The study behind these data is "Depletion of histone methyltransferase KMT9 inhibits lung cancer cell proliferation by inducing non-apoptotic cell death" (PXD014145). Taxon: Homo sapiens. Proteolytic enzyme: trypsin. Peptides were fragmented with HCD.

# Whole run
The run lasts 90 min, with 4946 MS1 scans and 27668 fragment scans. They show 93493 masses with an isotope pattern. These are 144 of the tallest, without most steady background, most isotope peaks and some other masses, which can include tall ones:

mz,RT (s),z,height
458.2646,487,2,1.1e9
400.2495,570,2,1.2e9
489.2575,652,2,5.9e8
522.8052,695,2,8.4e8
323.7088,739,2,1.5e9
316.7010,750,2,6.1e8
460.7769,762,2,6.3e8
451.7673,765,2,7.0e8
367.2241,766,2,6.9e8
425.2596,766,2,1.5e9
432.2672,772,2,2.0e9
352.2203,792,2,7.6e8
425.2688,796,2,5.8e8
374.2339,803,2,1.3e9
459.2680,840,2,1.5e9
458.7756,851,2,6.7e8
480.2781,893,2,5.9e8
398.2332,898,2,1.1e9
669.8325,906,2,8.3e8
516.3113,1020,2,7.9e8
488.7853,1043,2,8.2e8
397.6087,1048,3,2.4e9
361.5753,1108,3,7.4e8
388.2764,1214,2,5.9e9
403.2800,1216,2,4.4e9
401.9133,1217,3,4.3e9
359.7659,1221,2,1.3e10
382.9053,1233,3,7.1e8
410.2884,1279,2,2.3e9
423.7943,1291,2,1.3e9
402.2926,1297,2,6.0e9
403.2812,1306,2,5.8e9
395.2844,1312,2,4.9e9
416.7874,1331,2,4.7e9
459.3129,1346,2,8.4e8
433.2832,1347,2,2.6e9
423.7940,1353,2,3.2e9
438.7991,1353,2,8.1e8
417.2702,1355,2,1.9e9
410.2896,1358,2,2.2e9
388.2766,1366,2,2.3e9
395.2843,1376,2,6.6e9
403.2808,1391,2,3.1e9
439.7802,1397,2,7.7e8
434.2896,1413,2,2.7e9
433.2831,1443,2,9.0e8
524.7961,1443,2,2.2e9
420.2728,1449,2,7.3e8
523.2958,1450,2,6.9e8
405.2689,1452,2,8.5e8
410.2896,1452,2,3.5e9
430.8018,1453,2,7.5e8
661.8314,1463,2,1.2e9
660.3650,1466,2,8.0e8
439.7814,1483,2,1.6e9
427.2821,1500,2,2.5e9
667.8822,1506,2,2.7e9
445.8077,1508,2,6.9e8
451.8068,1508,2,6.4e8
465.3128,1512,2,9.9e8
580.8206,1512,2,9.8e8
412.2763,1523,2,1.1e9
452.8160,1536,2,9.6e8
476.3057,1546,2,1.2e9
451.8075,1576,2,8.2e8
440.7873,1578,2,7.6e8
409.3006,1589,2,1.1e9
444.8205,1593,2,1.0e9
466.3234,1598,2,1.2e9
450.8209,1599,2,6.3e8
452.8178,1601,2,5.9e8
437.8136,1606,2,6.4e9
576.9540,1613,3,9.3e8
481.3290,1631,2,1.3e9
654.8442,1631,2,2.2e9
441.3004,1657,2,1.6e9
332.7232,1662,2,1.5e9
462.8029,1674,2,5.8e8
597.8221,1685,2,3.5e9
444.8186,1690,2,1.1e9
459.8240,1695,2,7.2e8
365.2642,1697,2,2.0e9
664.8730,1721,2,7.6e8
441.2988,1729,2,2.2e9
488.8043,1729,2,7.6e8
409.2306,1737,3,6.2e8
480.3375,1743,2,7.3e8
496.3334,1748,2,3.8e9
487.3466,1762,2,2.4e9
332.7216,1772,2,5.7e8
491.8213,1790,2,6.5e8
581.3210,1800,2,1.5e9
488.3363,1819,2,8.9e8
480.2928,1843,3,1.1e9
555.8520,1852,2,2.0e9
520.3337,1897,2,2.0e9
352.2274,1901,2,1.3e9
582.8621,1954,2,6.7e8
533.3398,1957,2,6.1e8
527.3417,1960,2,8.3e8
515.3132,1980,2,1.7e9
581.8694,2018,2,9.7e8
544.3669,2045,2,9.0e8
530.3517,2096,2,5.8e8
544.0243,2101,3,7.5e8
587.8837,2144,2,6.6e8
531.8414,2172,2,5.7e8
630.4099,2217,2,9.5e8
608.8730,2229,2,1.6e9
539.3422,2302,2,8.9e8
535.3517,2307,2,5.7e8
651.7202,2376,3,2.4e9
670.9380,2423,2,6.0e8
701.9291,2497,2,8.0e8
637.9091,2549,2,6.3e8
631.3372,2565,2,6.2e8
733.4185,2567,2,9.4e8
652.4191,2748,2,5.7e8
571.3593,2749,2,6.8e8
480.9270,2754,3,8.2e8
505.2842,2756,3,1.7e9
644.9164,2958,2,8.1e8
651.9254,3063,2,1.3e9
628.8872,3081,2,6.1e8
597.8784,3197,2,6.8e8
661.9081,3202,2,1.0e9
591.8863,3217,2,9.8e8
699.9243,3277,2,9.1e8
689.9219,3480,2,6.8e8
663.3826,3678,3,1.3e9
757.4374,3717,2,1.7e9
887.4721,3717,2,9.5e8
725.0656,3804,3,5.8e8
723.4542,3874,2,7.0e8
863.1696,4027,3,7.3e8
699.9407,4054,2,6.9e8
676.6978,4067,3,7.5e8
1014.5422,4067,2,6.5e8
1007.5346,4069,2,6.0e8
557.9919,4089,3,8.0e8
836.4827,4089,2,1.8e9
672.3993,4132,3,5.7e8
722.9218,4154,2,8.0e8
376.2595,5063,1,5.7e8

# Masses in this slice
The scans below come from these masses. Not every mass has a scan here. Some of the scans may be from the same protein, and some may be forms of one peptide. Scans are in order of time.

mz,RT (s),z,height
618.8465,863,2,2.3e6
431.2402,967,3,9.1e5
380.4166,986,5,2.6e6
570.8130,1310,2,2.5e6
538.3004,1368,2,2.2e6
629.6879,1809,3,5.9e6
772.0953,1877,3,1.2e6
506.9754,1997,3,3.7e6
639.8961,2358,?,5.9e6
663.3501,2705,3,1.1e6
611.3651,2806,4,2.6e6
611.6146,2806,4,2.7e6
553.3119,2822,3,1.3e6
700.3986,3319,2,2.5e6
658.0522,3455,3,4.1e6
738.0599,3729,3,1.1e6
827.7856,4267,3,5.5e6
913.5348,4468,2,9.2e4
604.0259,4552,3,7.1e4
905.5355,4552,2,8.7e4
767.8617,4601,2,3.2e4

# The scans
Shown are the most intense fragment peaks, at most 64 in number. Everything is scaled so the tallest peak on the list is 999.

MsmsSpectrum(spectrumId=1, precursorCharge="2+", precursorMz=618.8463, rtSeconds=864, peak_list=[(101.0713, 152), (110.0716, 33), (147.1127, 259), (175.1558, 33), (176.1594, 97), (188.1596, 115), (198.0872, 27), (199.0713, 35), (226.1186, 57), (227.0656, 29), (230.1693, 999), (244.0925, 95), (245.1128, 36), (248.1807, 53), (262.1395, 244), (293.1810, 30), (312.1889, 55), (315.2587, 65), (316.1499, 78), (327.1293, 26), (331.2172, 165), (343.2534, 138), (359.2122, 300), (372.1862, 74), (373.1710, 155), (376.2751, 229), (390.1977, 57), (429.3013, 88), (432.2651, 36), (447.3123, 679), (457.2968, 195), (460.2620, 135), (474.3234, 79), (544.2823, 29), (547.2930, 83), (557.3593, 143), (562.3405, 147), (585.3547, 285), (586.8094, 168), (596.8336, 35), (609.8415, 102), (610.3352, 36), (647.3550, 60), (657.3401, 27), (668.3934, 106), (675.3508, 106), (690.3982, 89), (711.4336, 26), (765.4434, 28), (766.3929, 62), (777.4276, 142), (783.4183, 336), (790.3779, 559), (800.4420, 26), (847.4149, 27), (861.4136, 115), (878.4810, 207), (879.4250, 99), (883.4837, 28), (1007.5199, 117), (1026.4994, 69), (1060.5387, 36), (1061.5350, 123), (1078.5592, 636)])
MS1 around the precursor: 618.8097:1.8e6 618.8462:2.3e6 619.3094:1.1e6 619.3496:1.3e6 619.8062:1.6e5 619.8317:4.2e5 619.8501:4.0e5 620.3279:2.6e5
Marked peaks: intact tag = 230.1693, y2 = 447.3123, b5 = 790.3779, b1 = 359.2122, y1 = 376.2751, y6 = 878.4810, a1 = 331.2172, immonium Q = 101.0713, y3 = 562.3405, y5 = 777.4276, b2 = 460.2620, b6 = 861.4136, b4 = 675.3508, precursor-H2O 2+ = 609.8415, y4 = 690.3982, y2-H2O = 429.3013, b3 = 547.2930, a4 = 647.3550, a2 = 432.2651, precursor-NH3 2+ = 610.3352, b4-H2O = 657.3401
ID: [TMT6plex]-ETSQDAK[TMT6plex]
ID confidence: very strong
Also possible: nothing close
Source protein: Kinesin-like protein KIF1C (KIF1C, O43896)

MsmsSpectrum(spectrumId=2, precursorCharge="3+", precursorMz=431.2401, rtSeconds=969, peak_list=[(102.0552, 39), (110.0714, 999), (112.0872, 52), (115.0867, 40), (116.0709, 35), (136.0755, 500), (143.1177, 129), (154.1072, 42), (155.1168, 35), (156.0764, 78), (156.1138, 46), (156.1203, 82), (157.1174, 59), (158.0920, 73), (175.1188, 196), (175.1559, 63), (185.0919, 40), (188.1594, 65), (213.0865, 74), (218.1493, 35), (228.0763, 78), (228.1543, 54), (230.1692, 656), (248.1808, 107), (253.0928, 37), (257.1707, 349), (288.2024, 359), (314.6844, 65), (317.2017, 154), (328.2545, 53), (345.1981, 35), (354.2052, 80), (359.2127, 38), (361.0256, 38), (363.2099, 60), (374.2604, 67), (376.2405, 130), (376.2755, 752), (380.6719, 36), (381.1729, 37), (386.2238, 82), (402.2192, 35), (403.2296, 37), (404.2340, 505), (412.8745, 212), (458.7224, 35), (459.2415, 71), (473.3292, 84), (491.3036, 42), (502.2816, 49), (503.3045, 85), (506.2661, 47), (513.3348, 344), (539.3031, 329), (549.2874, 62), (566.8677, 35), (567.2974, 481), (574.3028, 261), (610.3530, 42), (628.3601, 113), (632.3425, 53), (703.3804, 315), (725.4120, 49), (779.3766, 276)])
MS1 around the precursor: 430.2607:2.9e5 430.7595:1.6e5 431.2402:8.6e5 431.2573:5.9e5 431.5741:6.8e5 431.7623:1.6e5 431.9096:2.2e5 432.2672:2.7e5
Marked peaks: immonium H = 110.0714, y1 = 376.2755, intact tag = 230.1692, b2 = 404.2340, immonium Y = 136.0755, b3 = 567.2974, y2 2+ = 257.1707, y2 = 513.3348, a3 = 539.3031, b5 = 779.3766, b1 = 317.2017, a2 = 376.2405, y3 = 628.3601, b2-H2O = 386.2238, y4-H2O 2+ = 354.2052, internal PD = 213.0865, y3 2+ = 314.6844, b3-H2O = 549.2874, y4 2+ = 363.2099, y4 = 725.4120, y3-H2O = 610.3530, internal PD-CO = 185.0919, internal DH = 253.0928, b6 2+ = 458.7224
ID: [TMT6plex]-SSYPDHK[TMT6plex]
ID confidence: very strong
Also possible: nothing close
Source protein: Cytoplasmic 60S subunit biogenesis factor ZNF622 (ZNF622, Q969S3)

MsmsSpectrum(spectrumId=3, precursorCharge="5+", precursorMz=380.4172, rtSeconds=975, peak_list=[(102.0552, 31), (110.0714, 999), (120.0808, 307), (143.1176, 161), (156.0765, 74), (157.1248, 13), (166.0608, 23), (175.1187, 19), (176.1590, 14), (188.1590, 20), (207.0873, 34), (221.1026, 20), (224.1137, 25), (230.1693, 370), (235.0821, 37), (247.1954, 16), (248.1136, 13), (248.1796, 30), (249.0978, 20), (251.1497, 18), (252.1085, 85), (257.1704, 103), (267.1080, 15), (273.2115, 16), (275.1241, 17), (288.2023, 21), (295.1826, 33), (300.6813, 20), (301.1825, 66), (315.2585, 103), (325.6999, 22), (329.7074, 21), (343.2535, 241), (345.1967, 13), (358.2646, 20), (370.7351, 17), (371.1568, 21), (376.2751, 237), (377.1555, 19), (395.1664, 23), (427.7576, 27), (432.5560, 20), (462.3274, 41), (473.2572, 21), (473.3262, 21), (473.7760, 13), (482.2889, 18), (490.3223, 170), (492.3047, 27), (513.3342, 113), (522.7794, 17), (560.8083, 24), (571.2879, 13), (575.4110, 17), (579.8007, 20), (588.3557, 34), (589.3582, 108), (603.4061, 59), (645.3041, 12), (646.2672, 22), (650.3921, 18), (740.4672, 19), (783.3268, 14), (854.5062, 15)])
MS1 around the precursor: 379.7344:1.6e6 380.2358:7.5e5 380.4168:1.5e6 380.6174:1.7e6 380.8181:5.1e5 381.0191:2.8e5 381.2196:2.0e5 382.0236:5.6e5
Marked peaks: immonium H = 110.0714, intact tag = 230.1693, immonium F = 120.0808, b1 = 343.2535, y1 = 376.2751, b2 = 490.3223, y2 = 513.3342, y2 2+ = 257.1704, a1 = 315.2585, internal HN = 252.1085, b3 = 603.4061, a2 = 462.3274, immonium E = 102.0552, b5 2+ = 427.7576, internal HN-CO = 224.1137, b7 2+ = 560.8083, internal HEQ = 395.1664, y3 2+ = 325.6999, internal HE-H2O = 249.0978, y7 2+ = 579.8007, y8 3+ = 432.5560, y1-H2O = 358.2646, internal HEQ-H2O = 377.1555, b4 = 740.4672, internal IH = 251.1497, y3 = 650.3921, y6 2+ = 522.7794, internal HH = 275.1241, a3 = 575.4110, b4 2+ = 370.7351, internal HE = 267.1080, b5 = 854.5062, y7-NH3 2+ = 571.2879
ID: [TMT6plex]-LFIHNHEQHHK[TMT6plex]
ID confidence: very strong
Also possible: nothing close
Source protein: Procollagen-lysine,2-oxoglutarate 5-dioxygenase 1 (PLOD1, Q02809)

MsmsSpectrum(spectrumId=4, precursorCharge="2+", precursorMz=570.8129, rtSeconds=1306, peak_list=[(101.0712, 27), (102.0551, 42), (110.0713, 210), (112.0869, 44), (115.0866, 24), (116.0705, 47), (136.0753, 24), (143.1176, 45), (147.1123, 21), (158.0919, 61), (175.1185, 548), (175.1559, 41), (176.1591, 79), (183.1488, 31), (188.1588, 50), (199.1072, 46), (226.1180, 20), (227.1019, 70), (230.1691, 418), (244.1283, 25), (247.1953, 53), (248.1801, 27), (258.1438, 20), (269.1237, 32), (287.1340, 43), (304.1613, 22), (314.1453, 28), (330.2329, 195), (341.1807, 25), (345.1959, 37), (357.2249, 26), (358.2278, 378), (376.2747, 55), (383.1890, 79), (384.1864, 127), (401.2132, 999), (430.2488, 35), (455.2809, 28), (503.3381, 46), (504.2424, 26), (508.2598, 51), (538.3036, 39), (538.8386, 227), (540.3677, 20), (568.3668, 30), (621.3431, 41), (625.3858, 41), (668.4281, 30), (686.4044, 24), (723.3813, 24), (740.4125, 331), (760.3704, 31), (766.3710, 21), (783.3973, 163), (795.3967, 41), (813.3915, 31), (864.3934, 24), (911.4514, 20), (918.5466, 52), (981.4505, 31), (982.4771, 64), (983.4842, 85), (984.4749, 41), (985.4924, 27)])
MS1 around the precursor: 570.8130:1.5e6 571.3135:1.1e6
Marked peaks: y3 = 401.2132, y1 = 175.1185, intact tag = 230.1691, b1 = 358.2278, b5 = 740.4125, a1 = 330.2329, y7 = 783.3973, y3-NH3 = 384.1864, internal PLGD = 383.1890, internal PE = 227.1019, y1-NH3 = 158.0919, internal PE-CO = 199.1072, immonium R-NH3 = 112.0869, y5 2+ = 287.1340, immonium E = 102.0551, b4 = 625.3858, b3 = 568.3668, b2 = 455.2809, immonium Q = 101.0712, b5-NH3 = 723.3813, y2 = 304.1613, y7-NH3 = 766.3710, a3 = 540.3677
ID: [TMT6plex]-QPLGDPER
ID confidence: very strong
Also possible: nothing close
Source protein: Dysbindin domain-containing protein 1 (DBNDD1, Q9H9R9)

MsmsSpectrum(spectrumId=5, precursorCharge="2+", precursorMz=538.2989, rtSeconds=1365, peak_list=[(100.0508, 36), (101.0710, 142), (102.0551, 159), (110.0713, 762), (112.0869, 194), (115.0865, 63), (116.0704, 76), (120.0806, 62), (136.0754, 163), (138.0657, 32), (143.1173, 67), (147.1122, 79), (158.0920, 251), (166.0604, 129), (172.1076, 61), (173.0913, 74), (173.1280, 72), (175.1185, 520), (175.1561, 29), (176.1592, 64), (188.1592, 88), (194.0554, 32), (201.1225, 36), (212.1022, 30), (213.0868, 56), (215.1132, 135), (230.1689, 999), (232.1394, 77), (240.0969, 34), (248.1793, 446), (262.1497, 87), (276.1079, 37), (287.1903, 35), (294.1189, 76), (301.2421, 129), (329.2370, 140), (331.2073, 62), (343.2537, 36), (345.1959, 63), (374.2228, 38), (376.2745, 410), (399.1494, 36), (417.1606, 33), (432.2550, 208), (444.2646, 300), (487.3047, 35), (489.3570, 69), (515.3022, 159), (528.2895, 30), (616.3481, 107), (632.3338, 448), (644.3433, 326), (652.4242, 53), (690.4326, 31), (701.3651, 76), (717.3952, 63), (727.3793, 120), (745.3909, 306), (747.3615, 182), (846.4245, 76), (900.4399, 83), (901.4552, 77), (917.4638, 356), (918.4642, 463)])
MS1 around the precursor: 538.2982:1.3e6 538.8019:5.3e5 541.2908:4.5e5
Marked peaks: intact tag = 230.1689, y1 = 175.1185, y6 = 632.3338, b4 = 644.3433, b5 = 745.3909, b2 = 444.2646, y1-NH3 = 158.0920, y4 = 432.2550, immonium R-NH3 = 112.0869, y7 = 747.3615, immonium E = 102.0551, b3 = 515.3022, b1 = 329.2370, y2-NH3 = 215.1132, a1 = 301.2421, b5-H2O = 727.3793, a4 = 616.3481, y2 = 232.1394, a5 = 717.3952, y3 = 331.2073, a3 = 487.3047, internal DAET = 417.1606
ID: [TMT6plex]-VDAETVGR
ID confidence: very strong
Also possible: nothing close
Source protein: Uridine 5'-monophosphate synthase (UMPS, P11172)

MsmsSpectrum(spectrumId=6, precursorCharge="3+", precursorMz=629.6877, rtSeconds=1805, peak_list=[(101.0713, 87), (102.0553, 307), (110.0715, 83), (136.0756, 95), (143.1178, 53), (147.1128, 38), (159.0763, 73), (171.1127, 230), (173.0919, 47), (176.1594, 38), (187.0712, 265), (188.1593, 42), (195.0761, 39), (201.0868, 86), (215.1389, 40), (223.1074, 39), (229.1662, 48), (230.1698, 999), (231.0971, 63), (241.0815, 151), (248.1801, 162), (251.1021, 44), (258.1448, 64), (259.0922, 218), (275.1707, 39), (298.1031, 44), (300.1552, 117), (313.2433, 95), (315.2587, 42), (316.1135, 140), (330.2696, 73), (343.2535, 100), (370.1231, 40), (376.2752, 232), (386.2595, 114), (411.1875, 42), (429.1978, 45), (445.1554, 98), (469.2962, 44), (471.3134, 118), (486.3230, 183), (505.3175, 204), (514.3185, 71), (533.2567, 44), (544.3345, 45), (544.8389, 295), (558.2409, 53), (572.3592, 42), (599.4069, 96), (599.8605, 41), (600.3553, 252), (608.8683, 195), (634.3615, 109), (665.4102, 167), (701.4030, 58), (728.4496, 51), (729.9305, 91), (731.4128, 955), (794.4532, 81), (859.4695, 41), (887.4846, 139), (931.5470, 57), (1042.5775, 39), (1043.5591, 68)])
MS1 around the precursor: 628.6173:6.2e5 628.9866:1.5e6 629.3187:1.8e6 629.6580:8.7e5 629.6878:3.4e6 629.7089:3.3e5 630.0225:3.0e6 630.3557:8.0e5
Marked peaks: intact tag = 230.1698, y4 = 731.4128, immonium E = 102.0553, y5 2+ = 544.8389, internal GE = 187.0712, y6-NH3 2+ = 600.3553, y1 = 376.2752, b2 = 171.1127, internal EE = 259.0922, y2 = 505.3175, y6 2+ = 608.8683, internal QK[TMT6plex] = 486.3230, y7 2+ = 665.4102, internal EE-H2O = 241.0815, internal GEE = 316.1135, y11 2+ = 887.4846, b3 = 300.1552, y3 = 634.3615, internal GEEE = 445.1554, internal IQK[TMT6plex] = 599.4069, y8 2+ = 729.9305, immonium Q = 101.0713, y9 2+ = 794.4532, internal GE-CO = 159.0763, internal EE-CO = 231.0971, b5 = 558.2409, a2 = 143.1178, internal EIQK[TMT6plex] = 728.4496, b4 = 429.1978, internal GEE-H2O = 298.1031, b4-H2O = 411.1875, y6-H2O 2+ = 599.8605
ID: IGEEEIQK[TMT6plex]PEEK[TMT6plex]
ID confidence: very strong
Also possible: nothing close
Source protein: Splicing factor 3A subunit 1 (SF3A1, Q15459)

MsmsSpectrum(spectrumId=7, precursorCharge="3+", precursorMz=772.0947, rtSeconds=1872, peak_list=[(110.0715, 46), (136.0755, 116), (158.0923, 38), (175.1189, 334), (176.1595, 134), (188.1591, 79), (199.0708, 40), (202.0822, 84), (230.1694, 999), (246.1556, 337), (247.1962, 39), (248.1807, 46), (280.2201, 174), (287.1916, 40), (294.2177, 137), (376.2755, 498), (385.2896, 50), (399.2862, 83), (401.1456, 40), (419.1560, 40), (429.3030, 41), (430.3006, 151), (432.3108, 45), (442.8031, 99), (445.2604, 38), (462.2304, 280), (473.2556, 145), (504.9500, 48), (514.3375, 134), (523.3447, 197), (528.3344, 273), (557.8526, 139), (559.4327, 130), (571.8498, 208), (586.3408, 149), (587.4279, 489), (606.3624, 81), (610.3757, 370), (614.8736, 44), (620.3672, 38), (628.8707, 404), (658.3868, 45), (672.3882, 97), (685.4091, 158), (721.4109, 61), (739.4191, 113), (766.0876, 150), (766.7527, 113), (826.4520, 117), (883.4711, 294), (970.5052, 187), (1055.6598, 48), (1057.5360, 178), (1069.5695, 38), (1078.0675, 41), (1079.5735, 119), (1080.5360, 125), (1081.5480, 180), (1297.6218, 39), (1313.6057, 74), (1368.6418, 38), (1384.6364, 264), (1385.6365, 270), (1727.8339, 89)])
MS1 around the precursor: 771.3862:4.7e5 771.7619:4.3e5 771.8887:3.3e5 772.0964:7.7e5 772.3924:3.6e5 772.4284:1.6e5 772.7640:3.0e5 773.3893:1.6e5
Marked peaks: no assignments
ID: not identified

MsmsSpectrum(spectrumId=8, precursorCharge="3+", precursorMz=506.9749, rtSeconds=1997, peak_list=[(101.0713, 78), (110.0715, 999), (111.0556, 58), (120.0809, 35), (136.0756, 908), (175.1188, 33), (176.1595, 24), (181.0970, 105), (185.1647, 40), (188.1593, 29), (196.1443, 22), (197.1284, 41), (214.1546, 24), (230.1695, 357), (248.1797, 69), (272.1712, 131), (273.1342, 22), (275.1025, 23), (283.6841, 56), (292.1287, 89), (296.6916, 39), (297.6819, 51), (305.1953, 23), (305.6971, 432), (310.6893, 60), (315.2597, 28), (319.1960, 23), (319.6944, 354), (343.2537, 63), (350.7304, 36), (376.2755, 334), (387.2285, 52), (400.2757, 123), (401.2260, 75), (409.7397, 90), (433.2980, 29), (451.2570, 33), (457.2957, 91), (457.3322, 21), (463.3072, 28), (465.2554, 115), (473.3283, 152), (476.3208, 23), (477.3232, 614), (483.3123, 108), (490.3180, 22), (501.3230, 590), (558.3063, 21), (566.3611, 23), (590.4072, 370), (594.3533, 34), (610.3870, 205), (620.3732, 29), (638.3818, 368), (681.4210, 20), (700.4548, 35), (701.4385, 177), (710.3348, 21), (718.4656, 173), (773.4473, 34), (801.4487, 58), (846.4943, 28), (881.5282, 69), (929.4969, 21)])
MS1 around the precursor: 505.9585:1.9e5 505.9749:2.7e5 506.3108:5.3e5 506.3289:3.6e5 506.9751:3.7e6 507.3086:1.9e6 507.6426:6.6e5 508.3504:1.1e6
Marked peaks: immonium H = 110.0715, immonium Y = 136.0756, y2 = 477.3232, b3 = 501.3230, y3 = 590.4072, b4 = 638.3818, intact tag = 230.1695, b4 2+ = 319.6944, y1 = 376.2755, a4 = 610.3870, y4-NH3 = 701.4385, y4 = 718.4656, a3 = 473.3283, b2 = 400.2757, b6 2+ = 465.2554, b3-H2O = 483.3123, internal YQ = 292.1287, immonium Q = 101.0713, b5 2+ = 401.2260, y5 = 881.5282, b1 = 343.2537, b4-H2O 2+ = 310.6893, b5 = 801.4487, y4-H2O 2+ = 350.7304, y4-H2O = 700.4548, a5 = 773.4473, b4-H2O = 620.3732, a1 = 315.2597, b6 = 929.4969
ID: [TMT6plex]-LGTHYQITK[TMT6plex]
ID confidence: very strong
Also possible: nothing close
Source protein: Protein O-glucosyltransferase 1 (POGLUT1, Q8NBL1)

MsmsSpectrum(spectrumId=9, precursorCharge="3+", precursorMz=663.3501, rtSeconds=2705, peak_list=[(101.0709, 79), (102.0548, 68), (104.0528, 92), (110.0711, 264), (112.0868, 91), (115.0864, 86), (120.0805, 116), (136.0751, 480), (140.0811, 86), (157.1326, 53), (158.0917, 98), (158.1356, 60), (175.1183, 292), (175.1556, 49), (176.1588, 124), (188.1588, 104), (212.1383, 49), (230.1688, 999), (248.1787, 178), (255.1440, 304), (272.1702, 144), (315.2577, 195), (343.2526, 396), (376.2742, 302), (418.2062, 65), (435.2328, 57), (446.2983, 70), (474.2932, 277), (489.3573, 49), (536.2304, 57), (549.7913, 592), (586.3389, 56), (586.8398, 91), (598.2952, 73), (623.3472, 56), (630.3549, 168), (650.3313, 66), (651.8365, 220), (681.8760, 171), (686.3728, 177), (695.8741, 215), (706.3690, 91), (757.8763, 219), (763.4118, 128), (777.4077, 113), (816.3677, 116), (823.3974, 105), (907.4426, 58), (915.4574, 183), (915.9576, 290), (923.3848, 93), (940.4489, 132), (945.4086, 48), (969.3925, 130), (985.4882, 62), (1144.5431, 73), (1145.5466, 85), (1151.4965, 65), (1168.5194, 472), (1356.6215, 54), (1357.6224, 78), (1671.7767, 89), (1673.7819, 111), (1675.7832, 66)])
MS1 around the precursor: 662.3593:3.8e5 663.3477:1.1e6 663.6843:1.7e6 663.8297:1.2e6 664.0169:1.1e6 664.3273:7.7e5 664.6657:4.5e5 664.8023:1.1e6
Marked peaks: intact tag = 230.1688, immonium Y = 136.0751, b1 = 343.2526, y2-NH3 = 255.1440, y1 = 175.1183, b2 = 474.2932, y8 2+ = 651.8365, y10 2+ = 757.8763, b8 2+ = 695.8741, a1 = 315.2577, b4 = 686.3728, b7 2+ = 630.3549, y2 = 272.1702, y6 = 816.3677, b9 2+ = 777.4077, y11 2+ = 823.3974, y1-NH3 = 158.0917, immonium M = 104.0528, b6 2+ = 586.8398, immonium R-NH3 = 112.0868, y4 = 598.2952, a2 = 446.2983, immonium E = 102.0548, y3-NH3 = 418.2062, y3 = 435.2328, y7 = 945.4086
ID: [TMT6plex]-LMPDK[TMT6plex]ESMYYPR
ID confidence: very strong
Also possible: nothing close
Source protein: Ganglioside-induced differentiation-associated protein 1 (GDAP1, Q8TB36)

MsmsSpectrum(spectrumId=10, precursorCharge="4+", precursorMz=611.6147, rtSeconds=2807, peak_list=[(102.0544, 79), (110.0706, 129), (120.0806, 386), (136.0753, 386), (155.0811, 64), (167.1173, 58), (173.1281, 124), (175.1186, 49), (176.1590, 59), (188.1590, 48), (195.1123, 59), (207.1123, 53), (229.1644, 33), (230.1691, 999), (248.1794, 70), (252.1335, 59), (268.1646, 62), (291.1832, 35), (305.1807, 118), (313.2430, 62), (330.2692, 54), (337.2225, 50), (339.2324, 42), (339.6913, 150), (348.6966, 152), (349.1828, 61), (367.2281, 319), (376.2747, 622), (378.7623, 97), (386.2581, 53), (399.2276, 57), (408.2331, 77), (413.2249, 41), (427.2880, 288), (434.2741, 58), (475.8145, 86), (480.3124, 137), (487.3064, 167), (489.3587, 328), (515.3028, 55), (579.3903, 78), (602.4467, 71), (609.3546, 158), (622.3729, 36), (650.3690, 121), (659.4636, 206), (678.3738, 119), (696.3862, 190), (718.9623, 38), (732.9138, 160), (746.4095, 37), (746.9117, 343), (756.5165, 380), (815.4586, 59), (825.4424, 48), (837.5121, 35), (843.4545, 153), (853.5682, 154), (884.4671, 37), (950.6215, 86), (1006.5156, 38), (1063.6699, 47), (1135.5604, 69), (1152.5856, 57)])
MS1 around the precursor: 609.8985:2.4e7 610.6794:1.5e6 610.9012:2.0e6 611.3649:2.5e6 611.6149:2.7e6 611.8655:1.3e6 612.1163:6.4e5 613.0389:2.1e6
Marked peaks: intact tag = 230.1691, y1 = 376.2747, immonium Y = 136.0753, immonium F = 120.0806, y5 = 756.5165, b8 2+ = 746.9117, y2 = 489.3587, b1 = 367.2281, y6 2+ = 427.2880, y4 = 659.4636, b4 = 696.3862, internal EK[TMT6plex] = 487.3064, b3 = 609.3546, y6 = 853.5682, b5 = 843.4545, b4 2+ = 348.6966, b4-H2O 2+ = 339.6913, b2 = 480.3124, immonium H = 110.0706, internal YEK[TMT6plex] = 650.3690, b4-H2O = 678.3738, b3 2+ = 305.1807, y5 2+ = 378.7623, y7 2+ = 475.8145, y7 = 950.6215, immonium E = 102.0544, y3 = 602.4467, b7 = 1135.5604, internal PG = 155.0811, internal PGL = 268.1646, internal PP = 195.1123, internal PPG = 252.1335, a5 = 815.4586, internal PP-CO = 167.1173, b5-H2O = 825.4424, a1 = 339.2324, b5-H2O 2+ = 413.2249, b6 = 1006.5156, y9 2+ = 718.9623
ID: [TMT6plex]-HLESFYEK[TMT6plex]PPPGLIK[TMT6plex] isolated at M+1
ID confidence: very strong
Also possible: nothing close
Source protein: Retinitis pigmentosa 9 protein (RP9, Q8TA86)

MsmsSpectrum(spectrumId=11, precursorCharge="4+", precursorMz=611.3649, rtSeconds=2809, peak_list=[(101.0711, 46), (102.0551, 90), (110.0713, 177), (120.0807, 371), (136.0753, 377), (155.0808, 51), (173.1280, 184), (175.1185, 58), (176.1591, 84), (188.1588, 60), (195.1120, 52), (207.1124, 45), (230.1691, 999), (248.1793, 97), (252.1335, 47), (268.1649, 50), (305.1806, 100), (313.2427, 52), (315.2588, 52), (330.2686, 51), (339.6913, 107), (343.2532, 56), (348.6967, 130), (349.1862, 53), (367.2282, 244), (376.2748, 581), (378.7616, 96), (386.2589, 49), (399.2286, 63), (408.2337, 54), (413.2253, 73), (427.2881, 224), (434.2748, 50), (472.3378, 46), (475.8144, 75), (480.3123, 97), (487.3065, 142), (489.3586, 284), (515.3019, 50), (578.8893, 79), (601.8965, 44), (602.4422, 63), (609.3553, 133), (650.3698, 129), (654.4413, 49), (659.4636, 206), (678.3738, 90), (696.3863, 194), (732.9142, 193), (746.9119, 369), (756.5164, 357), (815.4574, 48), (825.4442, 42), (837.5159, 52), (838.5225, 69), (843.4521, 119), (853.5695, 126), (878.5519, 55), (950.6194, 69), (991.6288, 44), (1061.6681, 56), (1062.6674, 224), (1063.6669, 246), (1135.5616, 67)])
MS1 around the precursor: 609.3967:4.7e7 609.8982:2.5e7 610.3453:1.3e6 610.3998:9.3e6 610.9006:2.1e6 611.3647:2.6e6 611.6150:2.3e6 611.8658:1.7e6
Marked peaks: intact tag = 230.1691, y1 = 376.2748, immonium Y = 136.0753, immonium F = 120.0807, b8 2+ = 746.9119, y5 = 756.5164, y2 = 489.3586, b1 = 367.2282, y6 2+ = 427.2881, y4 = 659.4636, b4 = 696.3863, immonium H = 110.0713, internal EK[TMT6plex] = 487.3065, b3 = 609.3553, b4 2+ = 348.6967, internal YEK[TMT6plex] = 650.3698, y6 = 853.5695, b5 = 843.4521, b4-H2O 2+ = 339.6913, b3 2+ = 305.1806, b2 = 480.3123, y5 2+ = 378.7616, b4-H2O = 678.3738, immonium E = 102.0551, y7 2+ = 475.8144, b5-H2O 2+ = 413.2253, y7 = 950.6194, b7 = 1135.5616, y3 = 602.4422, internal PPPG = 349.1862, internal PP = 195.1120, internal PG = 155.0808, internal PGL = 268.1649, y8 2+ = 654.4413, a5 = 815.4574, internal PPG = 252.1335, b5-H2O = 825.4442
ID: [TMT6plex]-HLESFYEK[TMT6plex]PPPGLIK[TMT6plex]
ID confidence: very strong
Also possible: nothing close
Source protein: Retinitis pigmentosa 9 protein (RP9, Q8TA86)

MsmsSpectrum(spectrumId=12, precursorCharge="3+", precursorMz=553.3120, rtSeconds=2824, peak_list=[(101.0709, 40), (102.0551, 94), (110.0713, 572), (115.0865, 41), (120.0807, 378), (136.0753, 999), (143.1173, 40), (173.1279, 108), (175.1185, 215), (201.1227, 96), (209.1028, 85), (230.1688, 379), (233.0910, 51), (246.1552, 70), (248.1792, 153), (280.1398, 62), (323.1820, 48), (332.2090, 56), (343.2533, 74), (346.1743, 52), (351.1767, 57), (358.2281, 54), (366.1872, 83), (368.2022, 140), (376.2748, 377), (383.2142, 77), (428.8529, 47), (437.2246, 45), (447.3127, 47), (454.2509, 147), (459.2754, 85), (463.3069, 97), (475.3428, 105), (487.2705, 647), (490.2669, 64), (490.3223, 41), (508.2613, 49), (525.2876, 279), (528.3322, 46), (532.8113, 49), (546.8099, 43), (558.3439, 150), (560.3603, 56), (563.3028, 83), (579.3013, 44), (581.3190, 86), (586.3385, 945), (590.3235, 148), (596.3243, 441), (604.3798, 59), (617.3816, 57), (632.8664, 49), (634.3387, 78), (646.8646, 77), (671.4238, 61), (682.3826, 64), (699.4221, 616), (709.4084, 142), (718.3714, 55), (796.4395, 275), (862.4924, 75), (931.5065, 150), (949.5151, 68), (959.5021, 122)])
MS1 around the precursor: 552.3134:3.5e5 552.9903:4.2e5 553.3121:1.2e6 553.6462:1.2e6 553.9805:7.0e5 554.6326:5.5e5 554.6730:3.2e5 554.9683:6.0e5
Marked peaks: immonium Y = 136.0753, b4 = 586.3385, b3 = 487.2705, b5 = 699.4221, immonium H = 110.0713, y6 = 596.3243, intact tag = 230.1688, y5 = 525.2876, y8 = 796.4395, y1 = 175.1185, b7-H2O = 931.5065, a4 = 558.3439, y4 = 454.2509, y7 = 709.4084, y9 = 959.5021, internal SL-CO = 173.1279, internal SL = 201.1227, immonium E = 102.0551, a3 = 459.2754, internal AH = 209.1028, y3-NH3 = 366.1872, y3 = 383.2142, b6 = 862.4924, y2 = 246.1552, b7 = 949.5151, internal AAH = 280.1398, a5 = 671.4238, internal AAAH = 351.1767, b2 = 358.2281, y5-NH3 = 508.2613, y4-NH3 = 437.2246, y6-NH3 = 579.3013
ID: [TMT6plex]-GAEVLYSLAAAHAR
ID confidence: very strong
Also possible: nothing close
Source protein: Alpha-mannosidase 2x (MAN2A2, P49641)

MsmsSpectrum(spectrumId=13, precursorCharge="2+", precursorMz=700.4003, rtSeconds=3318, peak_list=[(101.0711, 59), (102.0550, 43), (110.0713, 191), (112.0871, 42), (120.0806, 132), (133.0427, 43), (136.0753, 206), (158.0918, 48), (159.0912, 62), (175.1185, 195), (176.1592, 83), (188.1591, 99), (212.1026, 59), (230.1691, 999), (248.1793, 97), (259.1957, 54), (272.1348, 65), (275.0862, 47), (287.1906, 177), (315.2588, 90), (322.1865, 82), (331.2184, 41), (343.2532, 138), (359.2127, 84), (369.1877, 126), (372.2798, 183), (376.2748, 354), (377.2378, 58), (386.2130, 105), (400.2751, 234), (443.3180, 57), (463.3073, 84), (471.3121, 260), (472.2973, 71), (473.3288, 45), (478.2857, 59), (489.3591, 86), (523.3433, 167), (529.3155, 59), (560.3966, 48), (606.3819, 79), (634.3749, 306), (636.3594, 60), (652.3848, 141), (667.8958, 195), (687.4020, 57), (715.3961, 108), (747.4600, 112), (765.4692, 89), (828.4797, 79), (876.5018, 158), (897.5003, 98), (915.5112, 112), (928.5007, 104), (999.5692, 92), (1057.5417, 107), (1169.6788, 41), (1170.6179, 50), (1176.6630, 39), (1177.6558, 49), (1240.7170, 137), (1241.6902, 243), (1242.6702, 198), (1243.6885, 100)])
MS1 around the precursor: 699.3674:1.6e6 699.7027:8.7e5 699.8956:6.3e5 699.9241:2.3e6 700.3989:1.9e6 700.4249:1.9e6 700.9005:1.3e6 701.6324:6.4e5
Marked peaks: intact tag = 230.1691, y1 = 175.1185, b1 = 343.2532, y3-NH3 = 369.1877, b6 = 915.5112, b4 = 715.3961, y9 = 1057.5417, y3 = 386.2130, y8 = 928.5007, b6-H2O = 897.5003, a1 = 315.2588, b5 = 828.4797, b2 = 472.2973, y2-NH3 = 272.1348, immonium W = 159.0912, b3 = 529.3155, a4 = 687.4020, y1-NH3 = 158.0918, immonium E = 102.0550, immonium R-NH3 = 112.0871
ID: [TMT6plex]-IEGWLSVPNR
ID confidence: very strong
Also possible: nothing close
Source protein: Rho-associated protein kinase 1 (ROCK1, Q13464)
Probable second peptide in the scan: [TMT6plex]-GIAYIEFK[TMT6plex], charge 2, m/z 699.92; its peaks: y1 = 376.2748, b2 = 400.2751, b3 = 471.3121, y2 = 523.3433, b4 = 634.3749, y3 = 652.3848, b5 = 747.4600, y4 = 765.4692, b6 = 876.5018, y6 = 999.5692

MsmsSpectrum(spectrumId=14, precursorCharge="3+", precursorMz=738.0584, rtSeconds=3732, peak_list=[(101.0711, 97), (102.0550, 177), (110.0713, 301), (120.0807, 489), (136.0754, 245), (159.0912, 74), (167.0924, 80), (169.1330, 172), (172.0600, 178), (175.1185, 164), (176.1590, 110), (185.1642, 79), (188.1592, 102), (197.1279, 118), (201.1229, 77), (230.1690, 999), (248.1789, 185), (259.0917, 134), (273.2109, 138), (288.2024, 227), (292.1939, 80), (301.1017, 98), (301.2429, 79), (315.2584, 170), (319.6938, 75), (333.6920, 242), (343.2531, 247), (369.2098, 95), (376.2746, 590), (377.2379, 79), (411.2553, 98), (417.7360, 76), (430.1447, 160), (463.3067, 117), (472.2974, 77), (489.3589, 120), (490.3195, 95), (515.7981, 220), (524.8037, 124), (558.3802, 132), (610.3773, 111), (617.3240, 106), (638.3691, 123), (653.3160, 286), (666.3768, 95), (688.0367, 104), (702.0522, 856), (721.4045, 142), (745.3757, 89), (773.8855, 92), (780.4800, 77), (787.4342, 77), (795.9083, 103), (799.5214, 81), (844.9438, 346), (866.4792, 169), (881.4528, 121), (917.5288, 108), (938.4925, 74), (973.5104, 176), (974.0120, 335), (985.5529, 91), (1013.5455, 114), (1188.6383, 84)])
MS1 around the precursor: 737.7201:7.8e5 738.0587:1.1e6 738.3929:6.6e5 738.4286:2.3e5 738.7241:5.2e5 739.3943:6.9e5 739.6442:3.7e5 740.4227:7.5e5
Marked peaks: no assignments
ID: unidentified

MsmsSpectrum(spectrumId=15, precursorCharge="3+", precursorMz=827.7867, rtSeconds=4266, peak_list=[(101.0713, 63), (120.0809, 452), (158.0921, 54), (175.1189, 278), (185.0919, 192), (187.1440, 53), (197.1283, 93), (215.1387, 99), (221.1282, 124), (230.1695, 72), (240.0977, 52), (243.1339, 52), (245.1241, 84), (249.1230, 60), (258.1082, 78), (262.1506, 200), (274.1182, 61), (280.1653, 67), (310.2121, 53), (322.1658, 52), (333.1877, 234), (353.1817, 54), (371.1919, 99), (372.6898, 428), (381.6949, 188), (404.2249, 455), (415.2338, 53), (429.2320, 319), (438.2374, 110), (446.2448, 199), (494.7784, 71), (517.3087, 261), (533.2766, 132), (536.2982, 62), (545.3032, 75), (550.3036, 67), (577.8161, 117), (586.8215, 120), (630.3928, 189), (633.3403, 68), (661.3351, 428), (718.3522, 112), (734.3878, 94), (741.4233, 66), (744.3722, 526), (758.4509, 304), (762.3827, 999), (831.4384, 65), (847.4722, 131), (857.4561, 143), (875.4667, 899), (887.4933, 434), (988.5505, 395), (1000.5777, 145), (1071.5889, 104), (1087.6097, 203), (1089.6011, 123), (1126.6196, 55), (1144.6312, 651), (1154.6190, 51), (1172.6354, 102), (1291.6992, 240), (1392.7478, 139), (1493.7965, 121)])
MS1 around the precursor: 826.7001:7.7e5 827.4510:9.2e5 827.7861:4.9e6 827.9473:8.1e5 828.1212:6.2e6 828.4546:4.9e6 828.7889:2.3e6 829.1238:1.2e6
Marked peaks: b5 = 762.3827, b6 = 875.4667, y11 = 1144.6312, b5-H2O = 744.3722, y4 = 404.2249, immonium F = 120.0809, y8 = 887.4933, b4 = 661.3351, b7 = 988.5505, y7 = 758.4509, y1 = 175.1189, y5 = 517.3087, y12 = 1291.6992, y3 = 333.1877, y10 = 1087.6097, y2 = 262.1506, b2 = 446.2448, y6 = 630.3928, y9 = 1000.5777, b6-H2O = 857.4561, y13 = 1392.7478, b3 = 533.2766, a6 = 847.4722, internal TF-CO = 221.1282, b8 = 1089.6011, y14 = 1493.7965, b8-H2O = 1071.5889, b9-H2O = 1172.6354, internal TL = 215.1387, internal LEQ = 371.1919, a5 = 734.3878, internal TL-H2O = 197.1283, y2-NH3 = 245.1241, internal EQ = 258.1082, intact tag = 230.1695, a4 = 633.3403, y7-NH3 = 741.4233, immonium Q = 101.0713, internal TF = 249.1230, y11-H2O = 1126.6196, internal LEQ-H2O = 353.1817, y1-NH3 = 158.0921, internal TL-CO = 187.1440, internal LE = 243.1339, internal EQ-H2O = 240.0977
ID: [TMT6plex]-TDSQTLLTTFGSLEQLIAASR
ID confidence: very strong
Also possible: nothing close
Source protein: DNA excision repair protein ERCC-1 (ERCC1, P07992)

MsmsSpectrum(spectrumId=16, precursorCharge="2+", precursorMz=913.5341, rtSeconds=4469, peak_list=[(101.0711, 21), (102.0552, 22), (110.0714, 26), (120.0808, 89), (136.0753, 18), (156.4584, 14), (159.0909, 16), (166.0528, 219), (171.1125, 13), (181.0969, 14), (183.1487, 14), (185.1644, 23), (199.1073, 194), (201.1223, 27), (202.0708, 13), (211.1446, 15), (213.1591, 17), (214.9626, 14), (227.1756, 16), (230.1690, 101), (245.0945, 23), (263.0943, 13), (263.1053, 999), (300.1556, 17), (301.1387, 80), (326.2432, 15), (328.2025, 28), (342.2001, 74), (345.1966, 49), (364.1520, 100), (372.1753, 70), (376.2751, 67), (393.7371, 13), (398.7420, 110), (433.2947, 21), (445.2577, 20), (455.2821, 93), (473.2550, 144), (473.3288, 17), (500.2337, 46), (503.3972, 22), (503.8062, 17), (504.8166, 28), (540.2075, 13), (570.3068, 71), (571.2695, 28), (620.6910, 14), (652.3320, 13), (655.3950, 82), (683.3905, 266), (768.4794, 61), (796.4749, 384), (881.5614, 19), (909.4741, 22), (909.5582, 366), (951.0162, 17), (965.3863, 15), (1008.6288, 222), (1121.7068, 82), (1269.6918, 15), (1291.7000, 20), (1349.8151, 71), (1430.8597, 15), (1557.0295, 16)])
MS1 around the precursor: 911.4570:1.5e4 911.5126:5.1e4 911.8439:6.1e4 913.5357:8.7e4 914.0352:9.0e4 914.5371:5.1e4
Marked peaks: y2 = 263.1053, b5 = 796.4749, b6 = 909.5582, b4 = 683.3905, b7 = 1008.6288, y1 = 166.0528, y2-CH4SO = 199.1073, b2 = 473.2550, intact tag = 230.1690, y3 = 364.1520, internal LLDI = 455.2821, a4 = 655.3950, b8 = 1121.7068, internal LLD = 342.2001, b10 = 1349.8151, b3 = 570.3068, a5 = 768.4794, b1 = 345.1966, internal LV-CO = 185.1644, y2-H2O = 245.0945, y1-CH4SO = 102.0552, immonium Q = 101.0711, a2 = 445.2577, a6 = 881.5614, internal LV = 213.1591, y3-CH4SO = 300.1556, internal II = 227.1756, internal PI = 211.1446, internal ILV = 326.2432, internal PI-CO = 183.1487
ID: [TMT6plex]-DQPIILVLLDITPM[Oxidation]
ID confidence: strong
Also possible: nothing close
Source protein: Malate dehydrogenase, cytoplasmic (MDH1, P40925)

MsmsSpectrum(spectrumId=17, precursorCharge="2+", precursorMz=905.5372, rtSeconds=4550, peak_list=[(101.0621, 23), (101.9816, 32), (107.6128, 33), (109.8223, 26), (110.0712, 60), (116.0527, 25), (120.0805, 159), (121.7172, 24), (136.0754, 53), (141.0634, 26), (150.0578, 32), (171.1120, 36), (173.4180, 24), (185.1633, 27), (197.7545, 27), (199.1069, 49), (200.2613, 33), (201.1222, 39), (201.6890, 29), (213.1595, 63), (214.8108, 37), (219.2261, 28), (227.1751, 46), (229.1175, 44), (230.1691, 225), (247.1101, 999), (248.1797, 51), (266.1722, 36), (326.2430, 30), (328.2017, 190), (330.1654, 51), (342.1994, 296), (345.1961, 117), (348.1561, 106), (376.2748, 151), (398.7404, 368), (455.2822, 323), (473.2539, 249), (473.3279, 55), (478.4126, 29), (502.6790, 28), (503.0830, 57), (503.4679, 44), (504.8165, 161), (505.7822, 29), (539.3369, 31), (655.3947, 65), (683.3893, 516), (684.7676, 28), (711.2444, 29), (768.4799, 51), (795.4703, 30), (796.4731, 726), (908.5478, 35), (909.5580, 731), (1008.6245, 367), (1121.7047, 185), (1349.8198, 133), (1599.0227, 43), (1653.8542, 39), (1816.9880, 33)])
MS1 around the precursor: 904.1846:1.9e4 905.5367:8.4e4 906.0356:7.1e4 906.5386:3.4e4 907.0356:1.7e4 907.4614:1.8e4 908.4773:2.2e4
Relative to scan 16, the neutral mass is about 15.99 Da lighter. Shared peaks include scan 16's b1, b2, b4, b5, b6, b7, b8 and b10. Moved by the same mass: that scan's y1 to 150.0578, y2 to 247.1101, y3 to 348.1561.
Marked peaks: y2 = 247.1101, b6 = 909.5580, b5 = 796.4731, b4 = 683.3893, b7 = 1008.6245, internal LLDI = 455.2822, internal LLD = 342.1994, b2 = 473.2539, intact tag = 230.1691, b8 = 1121.7047, b10 = 1349.8198, b1 = 345.1961, y3 = 348.1561, a4 = 655.3947, internal LV = 213.1595, a5 = 768.4799, internal DIT = 330.1654, internal TP = 199.1069, internal II = 227.1751, internal LD = 229.1175, internal LD-CO = 201.1222, internal TP-CO = 171.1120, y1 = 150.0578, internal ILV = 326.2430, internal LV-CO = 185.1633
ID: [TMT6plex]-DQPIILVLLDITPM
ID confidence: very strong
Also possible: nothing close
Source protein: Malate dehydrogenase, cytoplasmic (MDH1, P40925)

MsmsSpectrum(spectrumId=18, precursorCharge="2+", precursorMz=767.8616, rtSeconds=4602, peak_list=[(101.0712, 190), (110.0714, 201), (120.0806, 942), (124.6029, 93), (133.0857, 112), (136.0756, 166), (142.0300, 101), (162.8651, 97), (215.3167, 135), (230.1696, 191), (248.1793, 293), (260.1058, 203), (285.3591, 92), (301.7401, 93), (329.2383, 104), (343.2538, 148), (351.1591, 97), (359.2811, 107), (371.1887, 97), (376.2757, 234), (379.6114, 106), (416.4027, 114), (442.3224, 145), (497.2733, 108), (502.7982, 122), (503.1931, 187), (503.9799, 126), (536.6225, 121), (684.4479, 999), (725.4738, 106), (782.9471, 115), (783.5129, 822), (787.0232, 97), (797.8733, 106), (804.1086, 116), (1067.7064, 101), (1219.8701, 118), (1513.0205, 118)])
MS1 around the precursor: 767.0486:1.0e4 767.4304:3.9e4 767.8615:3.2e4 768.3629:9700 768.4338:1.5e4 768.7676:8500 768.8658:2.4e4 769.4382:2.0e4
Marked peaks: no assignments
ID: no peptide assigned

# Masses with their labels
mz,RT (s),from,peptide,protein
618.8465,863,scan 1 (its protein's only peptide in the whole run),[TMT6plex]-ETSQDAK[TMT6plex],KIF1C (rests on one peptide)
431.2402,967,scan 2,[TMT6plex]-SSYPDHK[TMT6plex],ZNF622
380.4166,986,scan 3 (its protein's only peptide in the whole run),[TMT6plex]-LFIHNHEQHHK[TMT6plex],PLOD1 (rests on one peptide)
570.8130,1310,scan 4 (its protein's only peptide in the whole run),[TMT6plex]-QPLGDPER,DBNDD1 (rests on one peptide)
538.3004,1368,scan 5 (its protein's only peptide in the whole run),[TMT6plex]-VDAETVGR,UMPS (rests on one peptide)
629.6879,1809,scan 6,IGEEEIQK[TMT6plex]PEEK[TMT6plex],SF3A1
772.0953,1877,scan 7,not assigned,-
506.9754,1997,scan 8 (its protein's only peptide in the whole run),[TMT6plex]-LGTHYQITK[TMT6plex],POGLUT1 (rests on one peptide)
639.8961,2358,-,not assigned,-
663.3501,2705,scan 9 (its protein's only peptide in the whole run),[TMT6plex]-LMPDK[TMT6plex]ESMYYPR,GDAP1 (rests on one peptide)
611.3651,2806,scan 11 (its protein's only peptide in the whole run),[TMT6plex]-HLESFYEK[TMT6plex]PPPGLIK[TMT6plex],RP9 (rests on one peptide)
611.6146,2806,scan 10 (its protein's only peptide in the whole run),[TMT6plex]-HLESFYEK[TMT6plex]PPPGLIK[TMT6plex] isolated at M+1,RP9 (rests on one peptide)
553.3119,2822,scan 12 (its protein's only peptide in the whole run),[TMT6plex]-GAEVLYSLAAAHAR,MAN2A2 (rests on one peptide)
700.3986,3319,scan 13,[TMT6plex]-IEGWLSVPNR,ROCK1
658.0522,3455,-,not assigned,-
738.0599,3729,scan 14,not assigned,-
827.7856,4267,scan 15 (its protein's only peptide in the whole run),[TMT6plex]-TDSQTLLTTFGSLEQLIAASR,ERCC1 (rests on one peptide)
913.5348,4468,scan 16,[TMT6plex]-DQPIILVLLDITPM[Oxidation],MDH1
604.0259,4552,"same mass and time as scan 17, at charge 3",[TMT6plex]-DQPIILVLLDITPM,MDH1
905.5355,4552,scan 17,[TMT6plex]-DQPIILVLLDITPM,MDH1
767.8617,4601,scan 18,not assigned,-